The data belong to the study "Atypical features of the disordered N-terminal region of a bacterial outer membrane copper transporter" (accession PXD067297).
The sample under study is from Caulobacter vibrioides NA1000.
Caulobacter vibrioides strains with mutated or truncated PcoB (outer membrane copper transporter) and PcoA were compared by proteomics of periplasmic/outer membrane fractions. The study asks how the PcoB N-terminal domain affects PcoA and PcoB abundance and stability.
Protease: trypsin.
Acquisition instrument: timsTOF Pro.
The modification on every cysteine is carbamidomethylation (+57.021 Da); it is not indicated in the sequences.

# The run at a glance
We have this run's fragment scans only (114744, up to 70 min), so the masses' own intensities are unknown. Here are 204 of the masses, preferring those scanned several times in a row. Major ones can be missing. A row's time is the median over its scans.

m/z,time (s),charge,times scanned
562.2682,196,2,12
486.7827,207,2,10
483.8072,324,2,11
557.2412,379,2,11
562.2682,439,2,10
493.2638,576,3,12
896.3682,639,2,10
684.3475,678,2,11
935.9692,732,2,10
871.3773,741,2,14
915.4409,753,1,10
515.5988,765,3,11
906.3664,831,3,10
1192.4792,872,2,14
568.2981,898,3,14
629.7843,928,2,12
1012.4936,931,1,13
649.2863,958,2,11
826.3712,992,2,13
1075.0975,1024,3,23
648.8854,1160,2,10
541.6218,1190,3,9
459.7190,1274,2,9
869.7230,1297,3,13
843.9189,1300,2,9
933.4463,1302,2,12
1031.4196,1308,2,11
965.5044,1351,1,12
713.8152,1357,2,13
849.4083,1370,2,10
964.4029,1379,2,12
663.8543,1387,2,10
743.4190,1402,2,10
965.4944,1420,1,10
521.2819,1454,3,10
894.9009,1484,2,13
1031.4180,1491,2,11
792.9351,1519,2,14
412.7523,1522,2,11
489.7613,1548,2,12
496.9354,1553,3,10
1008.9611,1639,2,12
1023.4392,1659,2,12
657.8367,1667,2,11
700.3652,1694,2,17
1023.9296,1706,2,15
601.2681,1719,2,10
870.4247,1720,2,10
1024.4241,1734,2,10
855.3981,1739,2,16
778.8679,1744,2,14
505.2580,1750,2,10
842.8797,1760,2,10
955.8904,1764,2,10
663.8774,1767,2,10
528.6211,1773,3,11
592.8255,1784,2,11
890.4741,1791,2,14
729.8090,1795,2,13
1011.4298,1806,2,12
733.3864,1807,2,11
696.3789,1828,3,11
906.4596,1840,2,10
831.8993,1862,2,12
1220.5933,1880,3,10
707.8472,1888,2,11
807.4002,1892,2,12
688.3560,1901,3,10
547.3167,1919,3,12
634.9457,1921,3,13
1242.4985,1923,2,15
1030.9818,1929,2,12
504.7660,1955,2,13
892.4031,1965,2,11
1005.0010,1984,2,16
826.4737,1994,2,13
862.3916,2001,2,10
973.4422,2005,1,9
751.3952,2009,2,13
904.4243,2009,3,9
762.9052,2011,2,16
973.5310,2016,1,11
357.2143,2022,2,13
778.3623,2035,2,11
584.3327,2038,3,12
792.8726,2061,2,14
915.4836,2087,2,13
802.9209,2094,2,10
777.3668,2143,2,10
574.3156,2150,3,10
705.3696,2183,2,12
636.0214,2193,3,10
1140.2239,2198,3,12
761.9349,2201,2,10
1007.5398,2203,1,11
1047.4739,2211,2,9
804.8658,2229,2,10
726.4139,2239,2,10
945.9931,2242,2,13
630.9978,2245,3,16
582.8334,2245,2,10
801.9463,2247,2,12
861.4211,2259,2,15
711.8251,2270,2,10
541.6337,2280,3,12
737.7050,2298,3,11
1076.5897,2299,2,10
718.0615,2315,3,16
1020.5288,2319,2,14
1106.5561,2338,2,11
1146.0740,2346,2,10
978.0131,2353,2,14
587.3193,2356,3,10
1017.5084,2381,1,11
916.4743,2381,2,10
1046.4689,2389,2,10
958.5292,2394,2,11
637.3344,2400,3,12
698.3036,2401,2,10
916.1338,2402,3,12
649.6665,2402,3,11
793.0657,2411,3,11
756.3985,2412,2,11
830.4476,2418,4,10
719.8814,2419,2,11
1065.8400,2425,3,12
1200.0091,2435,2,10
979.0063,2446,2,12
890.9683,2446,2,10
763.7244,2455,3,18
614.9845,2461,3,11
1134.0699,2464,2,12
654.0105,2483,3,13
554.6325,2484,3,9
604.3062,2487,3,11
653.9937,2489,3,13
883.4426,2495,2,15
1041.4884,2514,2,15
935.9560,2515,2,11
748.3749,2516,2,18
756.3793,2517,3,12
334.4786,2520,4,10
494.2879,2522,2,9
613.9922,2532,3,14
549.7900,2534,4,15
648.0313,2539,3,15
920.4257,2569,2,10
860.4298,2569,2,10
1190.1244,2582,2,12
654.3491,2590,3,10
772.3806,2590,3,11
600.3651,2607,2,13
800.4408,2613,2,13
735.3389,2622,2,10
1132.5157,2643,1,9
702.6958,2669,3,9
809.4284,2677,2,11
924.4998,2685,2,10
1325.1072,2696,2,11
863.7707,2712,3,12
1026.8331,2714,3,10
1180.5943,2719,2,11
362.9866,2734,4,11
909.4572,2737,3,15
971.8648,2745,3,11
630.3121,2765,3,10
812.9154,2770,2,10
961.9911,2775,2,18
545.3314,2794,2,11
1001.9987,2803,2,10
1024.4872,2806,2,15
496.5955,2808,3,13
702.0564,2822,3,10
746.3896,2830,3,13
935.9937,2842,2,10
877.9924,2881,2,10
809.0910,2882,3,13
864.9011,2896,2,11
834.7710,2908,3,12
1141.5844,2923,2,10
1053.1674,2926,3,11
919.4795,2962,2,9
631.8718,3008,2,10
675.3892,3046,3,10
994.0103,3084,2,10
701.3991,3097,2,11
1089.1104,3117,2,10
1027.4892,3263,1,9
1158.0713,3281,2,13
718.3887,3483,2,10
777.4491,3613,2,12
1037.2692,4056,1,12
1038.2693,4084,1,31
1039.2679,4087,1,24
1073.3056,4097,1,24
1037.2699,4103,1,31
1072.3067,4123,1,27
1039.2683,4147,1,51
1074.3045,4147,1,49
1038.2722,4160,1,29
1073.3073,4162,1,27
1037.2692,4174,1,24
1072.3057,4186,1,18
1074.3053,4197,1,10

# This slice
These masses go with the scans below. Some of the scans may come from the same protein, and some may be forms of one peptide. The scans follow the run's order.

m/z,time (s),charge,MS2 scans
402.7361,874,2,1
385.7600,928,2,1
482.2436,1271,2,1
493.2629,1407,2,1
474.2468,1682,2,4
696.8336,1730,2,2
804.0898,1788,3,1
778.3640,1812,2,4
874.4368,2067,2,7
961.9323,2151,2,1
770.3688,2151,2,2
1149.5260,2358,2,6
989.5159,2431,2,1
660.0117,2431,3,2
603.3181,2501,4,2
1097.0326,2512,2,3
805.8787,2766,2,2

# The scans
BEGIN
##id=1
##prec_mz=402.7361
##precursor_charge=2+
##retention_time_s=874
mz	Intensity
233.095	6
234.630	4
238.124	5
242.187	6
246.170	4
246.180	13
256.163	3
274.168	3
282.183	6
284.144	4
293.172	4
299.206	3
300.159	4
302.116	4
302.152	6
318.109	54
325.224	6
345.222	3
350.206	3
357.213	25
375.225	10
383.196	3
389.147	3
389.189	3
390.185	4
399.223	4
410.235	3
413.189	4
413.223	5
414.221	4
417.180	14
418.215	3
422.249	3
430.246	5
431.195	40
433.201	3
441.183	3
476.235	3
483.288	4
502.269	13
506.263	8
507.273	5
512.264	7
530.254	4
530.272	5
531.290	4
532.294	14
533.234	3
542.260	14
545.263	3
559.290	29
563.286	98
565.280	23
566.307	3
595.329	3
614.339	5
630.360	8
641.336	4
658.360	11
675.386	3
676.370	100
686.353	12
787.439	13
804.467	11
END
Sequence: KLGMEVK [almost certain, 99%]
From: 3-ketoacyl-CoA thiolase (CCNA_00075, A0A0H3C565)
Peak identities:
- 246.18: y2
- 375.23: y3
- 506.26: y4
- 563.29: y5
- 676.37: y6
- 242.19: b2
- 299.21: b3
- 430.25: b4
- 559.29: b5
- 658.36: b6
- 357.21: y3-H2O
- 282.18: b3-NH3
- 413.22: b4-NH3
- 542.26: b5-NH3
- 641.34: b6-NH3
- 630.36: a6
- 804.47: prec
- 302.15: LGM internal
- 318.11: GME internal
- 417.18: GMEV internal
- 431.20: LGME internal

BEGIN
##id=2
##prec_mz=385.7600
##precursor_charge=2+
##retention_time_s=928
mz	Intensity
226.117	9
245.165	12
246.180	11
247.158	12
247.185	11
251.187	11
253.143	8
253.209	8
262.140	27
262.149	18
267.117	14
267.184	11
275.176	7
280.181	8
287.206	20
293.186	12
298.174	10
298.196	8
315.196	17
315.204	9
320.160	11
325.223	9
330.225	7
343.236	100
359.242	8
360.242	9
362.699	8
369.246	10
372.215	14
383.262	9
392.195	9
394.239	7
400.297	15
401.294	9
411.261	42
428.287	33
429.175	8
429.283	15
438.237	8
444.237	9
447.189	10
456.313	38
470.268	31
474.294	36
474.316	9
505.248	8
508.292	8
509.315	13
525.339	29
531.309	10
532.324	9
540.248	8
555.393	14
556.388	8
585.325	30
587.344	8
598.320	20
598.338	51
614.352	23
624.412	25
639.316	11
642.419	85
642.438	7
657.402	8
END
Sequence: KSVIPVK [almost certain, 99%]
From: 3-ketoacyl-CoA thiolase (CCNA_00075, A0A0H3C565)
Peak identities:
- 246.18: y2
- 343.24: y3
- 456.31: y4
- 555.39: y5
- 642.42: y6
- 315.20: b3
- 428.29: b4
- 525.34: b5
- 624.41: b6
- 325.22: y3-H2O
- 298.17: b3-NH3
- 411.26: b4-NH3
- 287.21: a3

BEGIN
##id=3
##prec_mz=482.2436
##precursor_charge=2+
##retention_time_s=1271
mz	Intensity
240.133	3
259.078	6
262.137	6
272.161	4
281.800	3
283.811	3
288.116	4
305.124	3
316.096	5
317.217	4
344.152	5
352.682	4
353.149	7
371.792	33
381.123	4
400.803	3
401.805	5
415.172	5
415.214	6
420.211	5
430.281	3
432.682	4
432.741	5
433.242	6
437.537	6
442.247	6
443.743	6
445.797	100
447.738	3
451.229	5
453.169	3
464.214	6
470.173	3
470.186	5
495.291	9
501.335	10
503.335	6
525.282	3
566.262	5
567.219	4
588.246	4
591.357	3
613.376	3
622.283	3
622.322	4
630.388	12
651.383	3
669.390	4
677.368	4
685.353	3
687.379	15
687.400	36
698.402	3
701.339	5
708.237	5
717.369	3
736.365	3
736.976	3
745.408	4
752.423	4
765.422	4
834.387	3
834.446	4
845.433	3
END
Sequence: EM(+15.99)GEALGLK [almost certain, 99%]
From: 3-ketoacyl-CoA thiolase (CCNA_00075, A0A0H3C565)
Peak identities:
- 317.22: y3
- 501.34: y5
- 630.39: y6
- 687.40: y7
- 834.45: y8
- 669.39: y7-H2O
- 259.08: b2-H2O
- 316.10: b3-H2O
- 470.19: b5-CH4SO

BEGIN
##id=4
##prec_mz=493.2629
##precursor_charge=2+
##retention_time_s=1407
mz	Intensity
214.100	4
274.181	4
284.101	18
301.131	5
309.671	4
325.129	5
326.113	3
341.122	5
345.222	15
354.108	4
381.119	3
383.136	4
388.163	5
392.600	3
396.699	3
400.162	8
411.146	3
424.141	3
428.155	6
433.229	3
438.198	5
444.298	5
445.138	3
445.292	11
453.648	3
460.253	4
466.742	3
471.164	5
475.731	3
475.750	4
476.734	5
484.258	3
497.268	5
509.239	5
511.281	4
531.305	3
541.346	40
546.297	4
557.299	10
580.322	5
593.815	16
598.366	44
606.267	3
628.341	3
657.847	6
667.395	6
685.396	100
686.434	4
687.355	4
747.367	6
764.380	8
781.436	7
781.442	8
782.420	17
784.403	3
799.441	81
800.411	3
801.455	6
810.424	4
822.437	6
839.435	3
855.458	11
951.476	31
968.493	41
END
Sequence: WNSGPVAVR [almost certain, 99%]
From: Uncharacterized protein (CCNA_00594, A0A0H3C660)
Peak identities:
- 345.22: y3
- 444.30: y4
- 541.35: y5
- 598.37: y6
- 685.40: y7
- 799.44: y8
- 301.13: b2
- 388.16: b3
- 667.40: y7-H2O
- 781.44: y8-H2O
- 782.42: y8-NH3
- 284.10: b2-NH3
- 428.16: b4-NH3
- 484.26: prec-H2O^2

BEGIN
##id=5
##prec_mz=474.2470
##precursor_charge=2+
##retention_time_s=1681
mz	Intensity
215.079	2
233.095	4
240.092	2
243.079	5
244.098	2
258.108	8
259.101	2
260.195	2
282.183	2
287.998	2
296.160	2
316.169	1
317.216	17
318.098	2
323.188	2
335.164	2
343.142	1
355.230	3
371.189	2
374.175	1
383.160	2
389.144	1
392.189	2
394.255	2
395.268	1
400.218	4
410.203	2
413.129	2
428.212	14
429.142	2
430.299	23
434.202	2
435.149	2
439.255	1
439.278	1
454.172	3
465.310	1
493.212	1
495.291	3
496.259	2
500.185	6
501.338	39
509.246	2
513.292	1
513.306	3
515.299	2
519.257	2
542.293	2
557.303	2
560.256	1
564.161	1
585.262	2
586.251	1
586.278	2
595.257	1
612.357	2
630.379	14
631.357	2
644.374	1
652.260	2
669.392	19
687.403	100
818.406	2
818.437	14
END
Compared with scan 3, the neutral mass is about 15.99 Da lighter. Recurring here: scan 3's y3, y5, y6 and y7. Shifted by that mass: that scan's y8 to 818.44.
Sequence: EMGEALGLK [almost certain, 99%]
From: 3-ketoacyl-CoA thiolase (CCNA_00075, A0A0H3C565)
Peak identities:
- 260.20: y2
- 317.22: y3
- 430.30: y4
- 501.34: y5
- 630.38: y6
- 687.40: y7
- 818.44: y8
- 669.39: y7-H2O
- 243.08: b2-H2O
- 429.14: b4-H2O
- 233.10: a2
- 258.11: GEA internal
- 355.23: ALGL internal
- 371.19: GEAL internal
- 389.14: MGEA internal

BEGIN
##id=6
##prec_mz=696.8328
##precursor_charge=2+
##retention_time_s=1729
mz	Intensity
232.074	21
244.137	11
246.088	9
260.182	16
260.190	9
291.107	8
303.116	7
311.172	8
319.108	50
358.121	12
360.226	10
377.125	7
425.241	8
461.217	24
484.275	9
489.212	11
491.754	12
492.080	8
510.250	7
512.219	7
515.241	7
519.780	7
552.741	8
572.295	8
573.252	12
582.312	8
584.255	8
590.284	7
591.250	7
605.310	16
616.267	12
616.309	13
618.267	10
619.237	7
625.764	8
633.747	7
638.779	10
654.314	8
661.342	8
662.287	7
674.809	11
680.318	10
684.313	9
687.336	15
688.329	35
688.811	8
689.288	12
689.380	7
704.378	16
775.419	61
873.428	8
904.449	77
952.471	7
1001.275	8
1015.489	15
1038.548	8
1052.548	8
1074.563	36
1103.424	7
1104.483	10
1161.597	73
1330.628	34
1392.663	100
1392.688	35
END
Sequence: CASGLEAVNMAAAK [almost certain, 99%]
From: 3-ketoacyl-CoA thiolase (CCNA_00075, A0A0H3C565)
Peak identities:
- 360.23: y4
- 605.31: y6
- 704.38: y7
- 775.42: y8
- 904.45: y9
- 1074.56: y11
- 1161.60: y12
- 232.07: b2
- 319.11: b3
- 489.21: b5
- 689.29: b7
- 1104.48: b11
- 572.30: y12-H2O^2
- 358.12: b4-H2O
- 291.11: a3
- 461.22: a5
- 688.33: prec-NH3^2
- 1392.66: prec

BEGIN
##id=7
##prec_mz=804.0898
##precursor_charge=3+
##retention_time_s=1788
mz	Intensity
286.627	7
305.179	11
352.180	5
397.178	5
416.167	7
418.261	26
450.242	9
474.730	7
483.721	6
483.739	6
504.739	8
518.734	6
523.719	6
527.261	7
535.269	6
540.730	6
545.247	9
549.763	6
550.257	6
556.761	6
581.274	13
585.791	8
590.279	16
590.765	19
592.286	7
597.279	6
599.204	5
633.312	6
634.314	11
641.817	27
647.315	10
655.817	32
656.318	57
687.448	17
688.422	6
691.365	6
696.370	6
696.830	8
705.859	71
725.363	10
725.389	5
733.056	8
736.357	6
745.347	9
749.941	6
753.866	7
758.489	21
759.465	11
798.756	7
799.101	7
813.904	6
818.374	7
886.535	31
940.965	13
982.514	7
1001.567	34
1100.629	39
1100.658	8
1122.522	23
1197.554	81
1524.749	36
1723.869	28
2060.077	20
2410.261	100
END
Sequence: VNHVHHAGNSSGIVDGAAGVLIGTK [almost certain, 99%]
From: 3-ketoacyl-CoA thiolase (CCNA_00075, A0A0H3C565)
Peak identities:
- 305.18: y3
- 418.26: y4
- 687.45: y7
- 758.49: y8
- 886.54: y10
- 1001.57: y11
- 1100.63: y12
- 2060.08: y22
- 733.06: y23^3
- 450.24: b4
- 483.74: b9^2
- 527.26: b10^2
- 1197.55: b12
- 655.82: b13^2
- 1524.75: b15
- 474.73: b9-H2O^2
- 518.73: b10-NH3^2
- 1122.52: b11-H2O
- 590.28: b12-H2O^2
- 590.77: b12-NH3^2
- 647.32: b13-NH3^2
- 696.83: b14-NH3^2
- 753.87: b15-H2O^2
- 818.37: b17-NH3^2
- 2410.26: prec

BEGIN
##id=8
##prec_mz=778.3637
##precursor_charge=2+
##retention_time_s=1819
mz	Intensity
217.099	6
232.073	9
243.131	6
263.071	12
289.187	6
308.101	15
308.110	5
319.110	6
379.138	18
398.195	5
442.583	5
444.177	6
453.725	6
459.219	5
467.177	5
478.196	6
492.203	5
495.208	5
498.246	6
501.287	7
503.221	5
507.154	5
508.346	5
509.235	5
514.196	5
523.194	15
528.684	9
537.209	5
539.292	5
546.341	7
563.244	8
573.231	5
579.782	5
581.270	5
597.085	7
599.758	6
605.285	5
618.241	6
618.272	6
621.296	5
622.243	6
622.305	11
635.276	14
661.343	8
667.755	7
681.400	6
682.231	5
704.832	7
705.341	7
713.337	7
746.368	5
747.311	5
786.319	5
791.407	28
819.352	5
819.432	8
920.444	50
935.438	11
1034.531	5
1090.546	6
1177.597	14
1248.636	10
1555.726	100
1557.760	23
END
Sequence: FCASGLEAVNM(+15.99)AAAK [almost certain, 99%]
From: 3-ketoacyl-CoA thiolase (CCNA_00075, A0A0H3C565)
Peak identities:
- 289.19: y3
- 621.30: y6
- 791.41: y8
- 920.44: y9
- 1090.55: y11
- 1177.60: y12
- 1248.64: y13
- 704.83: y14^2
- 308.11: b2
- 379.14: b3
- 523.19: b5
- 935.44: b9
- 618.27: b6-H2O
- 747.31: b7-H2O
- 746.37: prec-CH4SO^2
- 1555.73: prec

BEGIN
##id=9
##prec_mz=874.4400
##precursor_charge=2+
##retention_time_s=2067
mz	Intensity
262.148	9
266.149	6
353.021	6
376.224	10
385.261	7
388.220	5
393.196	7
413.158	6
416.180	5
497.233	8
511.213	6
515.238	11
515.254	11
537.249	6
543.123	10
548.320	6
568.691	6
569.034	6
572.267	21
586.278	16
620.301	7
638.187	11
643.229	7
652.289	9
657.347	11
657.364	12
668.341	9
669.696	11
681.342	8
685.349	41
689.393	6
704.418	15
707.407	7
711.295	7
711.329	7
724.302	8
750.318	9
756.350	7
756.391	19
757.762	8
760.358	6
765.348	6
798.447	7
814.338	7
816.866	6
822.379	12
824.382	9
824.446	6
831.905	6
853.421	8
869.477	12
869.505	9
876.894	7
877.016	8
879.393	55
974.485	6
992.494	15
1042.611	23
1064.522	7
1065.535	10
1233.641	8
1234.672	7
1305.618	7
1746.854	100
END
Sequence: VASGEAGLAIGGGVESMSR [almost certain, 99%]
From: 3-ketoacyl-CoA thiolase (CCNA_00075, A0A0H3C565)
Peak identities:
- 262.15: y2
- 393.20: y3
- 765.35: y7
- 822.38: y8
- 879.39: y9
- 992.49: y10
- 1233.64: y13
- 515.25: b6
- 572.27: b7
- 685.35: b8
- 756.39: b9
- 869.48: b10
- 974.49: y10-H2O
- 497.23: b6-H2O

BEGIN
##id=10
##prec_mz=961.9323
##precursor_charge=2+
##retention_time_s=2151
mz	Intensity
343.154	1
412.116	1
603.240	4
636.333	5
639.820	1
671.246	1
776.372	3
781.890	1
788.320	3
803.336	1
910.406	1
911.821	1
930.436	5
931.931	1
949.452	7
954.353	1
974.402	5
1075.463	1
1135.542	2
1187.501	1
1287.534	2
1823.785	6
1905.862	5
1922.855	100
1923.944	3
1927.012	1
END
Sequence: VPM(+15.99)GSDGGAWPTDPSSAFK [highly likely, 90%]
From: 3-ketoacyl-CoA thiolase (CCNA_00075, A0A0H3C565)
Peak identities:
- 636.33: y6
- 949.45: y9
- 1135.54: y10
- 1823.79: y18
- 603.24: b6
- 788.32: b9
- 974.40: b10
- 1287.53: b13
- 910.41: b10-CH4SO
- 1922.86: prec

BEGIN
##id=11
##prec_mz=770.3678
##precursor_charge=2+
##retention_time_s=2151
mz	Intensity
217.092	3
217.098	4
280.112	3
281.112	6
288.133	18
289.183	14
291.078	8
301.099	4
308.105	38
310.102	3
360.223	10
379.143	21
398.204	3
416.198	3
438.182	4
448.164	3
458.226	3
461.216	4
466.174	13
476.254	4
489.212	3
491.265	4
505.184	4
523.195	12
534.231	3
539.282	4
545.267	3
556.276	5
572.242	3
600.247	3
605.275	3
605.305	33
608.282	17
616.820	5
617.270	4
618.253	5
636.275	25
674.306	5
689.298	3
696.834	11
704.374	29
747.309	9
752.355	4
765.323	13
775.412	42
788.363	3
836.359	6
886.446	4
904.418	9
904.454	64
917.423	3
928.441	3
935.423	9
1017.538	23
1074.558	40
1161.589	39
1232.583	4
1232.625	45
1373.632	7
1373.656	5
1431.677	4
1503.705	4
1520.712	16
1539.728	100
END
Compared with scan 8, this peptide measures about 15.99 Da lighter. Recurring here: scan 8's b2, b3, b5, b9 and y3. Shifted by that mass: scan 8's y6 to 605.31, y8 to 775.41, y9 to 904.45, y11 to 1074.56, y12 to 1161.59.
Sequence: FCASGLEAVNMAAAK [almost certain, 99%]
From: 3-ketoacyl-CoA thiolase (CCNA_00075, A0A0H3C565)
Peak identities:
- 289.18: y3
- 360.22: y4
- 491.27: y5
- 605.31: y6
- 704.37: y7
- 775.41: y8
- 904.45: y9
- 1017.54: y10
- 1074.56: y11
- 1161.59: y12
- 1232.63: y13
- 616.82: y13^2
- 696.83: y14^2
- 308.11: b2
- 379.14: b3
- 466.17: b4
- 523.20: b5
- 636.28: b6
- 765.32: b7
- 836.36: b8
- 935.42: b9
- 886.45: y9-H2O
- 448.16: b4-H2O
- 505.18: b5-H2O
- 747.31: b7-H2O
- 917.42: b9-H2O
- 280.11: a2
- 438.18: a4
- 608.28: a6
- 1539.73: prec
- 416.20: AVNM internal

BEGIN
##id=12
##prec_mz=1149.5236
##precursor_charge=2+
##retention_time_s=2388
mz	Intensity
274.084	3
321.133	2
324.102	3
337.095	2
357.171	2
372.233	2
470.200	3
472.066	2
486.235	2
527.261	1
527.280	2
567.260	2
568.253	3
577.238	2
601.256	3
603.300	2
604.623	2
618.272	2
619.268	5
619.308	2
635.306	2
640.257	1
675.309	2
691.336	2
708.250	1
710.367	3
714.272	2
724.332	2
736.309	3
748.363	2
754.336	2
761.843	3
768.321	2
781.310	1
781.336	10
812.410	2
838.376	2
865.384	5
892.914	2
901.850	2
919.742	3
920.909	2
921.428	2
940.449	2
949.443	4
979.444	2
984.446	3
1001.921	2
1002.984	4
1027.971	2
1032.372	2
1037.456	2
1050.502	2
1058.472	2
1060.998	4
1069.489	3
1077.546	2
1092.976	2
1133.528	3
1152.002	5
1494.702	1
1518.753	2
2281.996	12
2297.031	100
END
Sequence: no confident match

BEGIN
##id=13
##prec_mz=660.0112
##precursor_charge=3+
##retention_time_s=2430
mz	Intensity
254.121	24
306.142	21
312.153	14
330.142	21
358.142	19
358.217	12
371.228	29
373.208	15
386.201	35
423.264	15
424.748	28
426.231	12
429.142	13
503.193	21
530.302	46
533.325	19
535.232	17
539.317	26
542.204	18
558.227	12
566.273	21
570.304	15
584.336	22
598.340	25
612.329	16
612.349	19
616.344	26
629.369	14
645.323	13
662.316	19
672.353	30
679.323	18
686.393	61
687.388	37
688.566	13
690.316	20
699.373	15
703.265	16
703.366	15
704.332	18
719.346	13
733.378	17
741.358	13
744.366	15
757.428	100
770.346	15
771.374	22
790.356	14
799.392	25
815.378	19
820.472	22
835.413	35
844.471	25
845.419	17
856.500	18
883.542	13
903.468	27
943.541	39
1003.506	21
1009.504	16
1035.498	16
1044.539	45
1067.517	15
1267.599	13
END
Sequence: TAVLTADYAESVAGVQINR [almost certain, 99%]
From: 3-ketoacyl-CoA thiolase (CCNA_00075, A0A0H3C565)
Peak identities:
- 530.30: y4
- 629.37: y5
- 686.39: y6
- 757.43: y7
- 856.50: y8
- 903.47: y17^2
- 672.35: b7
- 835.41: b8
- 1035.50: b10
- 612.35: y5-NH3
- 645.32: y12-NH3^2
- 845.42: y16-NH3^2
- 539.32: b6-H2O

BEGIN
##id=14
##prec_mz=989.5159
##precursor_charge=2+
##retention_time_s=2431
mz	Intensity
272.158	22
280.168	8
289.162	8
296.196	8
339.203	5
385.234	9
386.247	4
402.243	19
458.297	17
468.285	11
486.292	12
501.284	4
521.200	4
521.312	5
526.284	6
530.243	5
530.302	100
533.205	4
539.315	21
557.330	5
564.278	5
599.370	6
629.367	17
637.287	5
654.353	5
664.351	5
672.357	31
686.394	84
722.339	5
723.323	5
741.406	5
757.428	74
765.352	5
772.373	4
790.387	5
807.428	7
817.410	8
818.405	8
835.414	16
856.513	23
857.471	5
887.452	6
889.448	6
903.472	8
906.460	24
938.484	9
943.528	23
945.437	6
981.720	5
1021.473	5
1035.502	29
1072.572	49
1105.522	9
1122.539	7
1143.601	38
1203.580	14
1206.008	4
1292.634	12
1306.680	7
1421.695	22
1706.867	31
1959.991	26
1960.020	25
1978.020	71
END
Same neutral mass as scan 13, in a different charge state and at about the same time. Shared peaks include that scan's b8, b10, y4, y5, y6, y7, y8 and y17^2.
Sequence: TAVLTADYAESVAGVQINR [almost certain, 99%]
From: 3-ketoacyl-CoA thiolase (CCNA_00075, A0A0H3C565)
Peak identities:
- 289.16: y2
- 402.24: y3
- 530.30: y4
- 629.37: y5
- 686.39: y6
- 757.43: y7
- 856.51: y8
- 943.53: y9
- 1072.57: y10
- 1143.60: y11
- 1306.68: y12
- 1421.70: y13
- 1706.87: y16
- 903.47: y17^2
- 272.16: b3
- 486.29: b5
- 557.33: b6
- 672.36: b7
- 835.41: b8
- 906.46: b9
- 1035.50: b10
- 1122.54: b11
- 1292.63: b13
- 468.29: b5-H2O
- 539.32: b6-H2O
- 654.35: b7-H2O
- 817.41: b8-H2O
- 1203.58: b12-H2O
- 458.30: a5
- 807.43: a8
- 1978.02: prec

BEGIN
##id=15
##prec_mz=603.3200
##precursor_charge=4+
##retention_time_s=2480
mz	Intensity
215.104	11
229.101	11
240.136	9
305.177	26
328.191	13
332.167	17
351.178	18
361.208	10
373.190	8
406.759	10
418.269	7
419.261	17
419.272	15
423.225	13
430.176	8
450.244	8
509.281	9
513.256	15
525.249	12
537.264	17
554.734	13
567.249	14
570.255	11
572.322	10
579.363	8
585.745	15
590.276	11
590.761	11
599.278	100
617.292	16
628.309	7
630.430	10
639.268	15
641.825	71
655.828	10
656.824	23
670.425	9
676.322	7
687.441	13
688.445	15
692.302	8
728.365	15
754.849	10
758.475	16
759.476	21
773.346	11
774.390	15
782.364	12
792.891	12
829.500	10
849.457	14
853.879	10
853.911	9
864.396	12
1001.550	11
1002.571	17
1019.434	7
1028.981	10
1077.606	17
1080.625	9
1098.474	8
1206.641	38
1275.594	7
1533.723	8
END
Same neutral mass as scan 7, in a different charge state, but 12 min later. The peaks in common include that scan's b4, b13^2, y3, y4, y7, y8 and y11.
Sequence: VNHVHHAGNSSGIVDGAAGVLIGTK [highly likely, 90%]
From: 3-ketoacyl-CoA thiolase (CCNA_00075, A0A0H3C565)
Peak identities:
- 305.18: y3
- 418.27: y4
- 630.43: y6
- 687.44: y7
- 758.48: y8
- 829.50: y9
- 1001.55: y11
- 351.18: b3
- 450.24: b4
- 599.28: b12^2
- 655.83: b13^2
- 670.43: y7-NH3
- 590.28: b12-H2O^2
- 590.76: b12-NH3^2
- 782.36: b16-H2O^2
- 853.91: b18-NH3^2

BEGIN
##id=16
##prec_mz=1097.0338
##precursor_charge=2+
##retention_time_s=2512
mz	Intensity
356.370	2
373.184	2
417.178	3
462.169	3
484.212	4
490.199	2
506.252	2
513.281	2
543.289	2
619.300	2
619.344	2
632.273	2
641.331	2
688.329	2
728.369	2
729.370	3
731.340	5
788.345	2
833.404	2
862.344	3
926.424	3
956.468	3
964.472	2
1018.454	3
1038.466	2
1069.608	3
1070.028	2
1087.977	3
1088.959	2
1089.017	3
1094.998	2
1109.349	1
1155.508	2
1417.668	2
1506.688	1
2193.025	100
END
Sequence: MQSDGLVETYLVESQSGPPR [highly likely, 90%]
From: PadR-family transcriptional regulator (CCNA_03519, A0A0H3CBT0)
Peak identities:
- 513.28: y5
- 641.33: y6
- 728.37: y7
- 956.47: y9
- 462.17: b4
- 632.27: b6
- 731.34: b7

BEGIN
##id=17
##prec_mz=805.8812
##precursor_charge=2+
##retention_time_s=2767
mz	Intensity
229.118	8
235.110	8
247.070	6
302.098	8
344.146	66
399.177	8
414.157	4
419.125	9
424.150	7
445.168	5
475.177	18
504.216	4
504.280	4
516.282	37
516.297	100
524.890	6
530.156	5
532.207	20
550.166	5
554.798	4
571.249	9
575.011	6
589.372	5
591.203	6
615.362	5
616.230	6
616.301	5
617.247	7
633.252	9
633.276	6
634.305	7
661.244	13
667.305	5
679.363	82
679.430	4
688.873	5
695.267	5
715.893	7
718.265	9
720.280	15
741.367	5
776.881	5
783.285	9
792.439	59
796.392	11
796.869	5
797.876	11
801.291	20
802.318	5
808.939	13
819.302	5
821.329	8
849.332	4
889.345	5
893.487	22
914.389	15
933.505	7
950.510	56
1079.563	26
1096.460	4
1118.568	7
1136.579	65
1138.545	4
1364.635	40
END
Sequence: DIDMGEGTIYPLMR [almost certain, 99%]
From: PadR-family transcriptional regulator (CCNA_03519, A0A0H3CBT0)
Peak identities:
- 516.30: y4
- 679.36: y5
- 792.44: y6
- 893.49: y7
- 950.51: y8
- 1079.56: y9
- 1136.58: y10
- 634.31: y11^2
- 229.12: b2
- 344.15: b3
- 475.18: b4
- 532.21: b5
- 661.24: b6
- 718.27: b7
- 1118.57: y10-H2O
- 1364.64: y12-H2O
- 914.39: b9-H2O
- 633.25: a6
- 796.87: prec-H2O^2

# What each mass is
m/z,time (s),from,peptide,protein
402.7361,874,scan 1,KLGMEVK,3-ketoacyl-CoA thiolase (A0A0H3C565)
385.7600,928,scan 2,KSVIPVK,3-ketoacyl-CoA thiolase (A0A0H3C565)
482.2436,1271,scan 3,EM(+15.99)GEALGLK,3-ketoacyl-CoA thiolase (A0A0H3C565)
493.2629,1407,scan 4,WNSGPVAVR,Uncharacterized protein (A0A0H3C660)
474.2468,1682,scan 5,EMGEALGLK,3-ketoacyl-CoA thiolase (A0A0H3C565)
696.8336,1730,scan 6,CASGLEAVNMAAAK,3-ketoacyl-CoA thiolase (A0A0H3C565)
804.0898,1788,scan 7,VNHVHHAGNSSGIVDGAAGVLIGTK,3-ketoacyl-CoA thiolase (A0A0H3C565)
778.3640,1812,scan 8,FCASGLEAVNM(+15.99)AAAK,3-ketoacyl-CoA thiolase (A0A0H3C565)
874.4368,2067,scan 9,VASGEAGLAIGGGVESMSR,3-ketoacyl-CoA thiolase (A0A0H3C565)
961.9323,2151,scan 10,VPM(+15.99)GSDGGAWPTDPSSAFK,3-ketoacyl-CoA thiolase (A0A0H3C565)
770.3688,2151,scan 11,FCASGLEAVNMAAAK,3-ketoacyl-CoA thiolase (A0A0H3C565)
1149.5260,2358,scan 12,unknown,-
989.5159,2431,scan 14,TAVLTADYAESVAGVQINR,3-ketoacyl-CoA thiolase (A0A0H3C565)
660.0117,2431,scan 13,TAVLTADYAESVAGVQINR,3-ketoacyl-CoA thiolase (A0A0H3C565)
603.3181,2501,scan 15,VNHVHHAGNSSGIVDGAAGVLIGTK,3-ketoacyl-CoA thiolase (A0A0H3C565)
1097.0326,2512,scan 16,MQSDGLVETYLVESQSGPPR,PadR-family transcriptional regulator (A0A0H3CBT0)
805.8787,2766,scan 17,DIDMGEGTIYPLMR,PadR-family transcriptional regulator (A0A0H3CBT0)

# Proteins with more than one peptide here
- Scans 1, 2, 3, 5, 6, 7, 8, 9, 10, 11, 13, 14 and 15: 9 peptides of 3-ketoacyl-CoA thiolase (CCNA_00075, A0A0H3C565). These scans cover residues 71-142, 188-194, 246-279 and 311-317 of its 401 residues.
- Scans 16 and 17: 2 peptides of PadR-family transcriptional regulator (CCNA_03519, A0A0H3CBT0). These scans cover residues 39-52 and 54-73 of its 108 residues.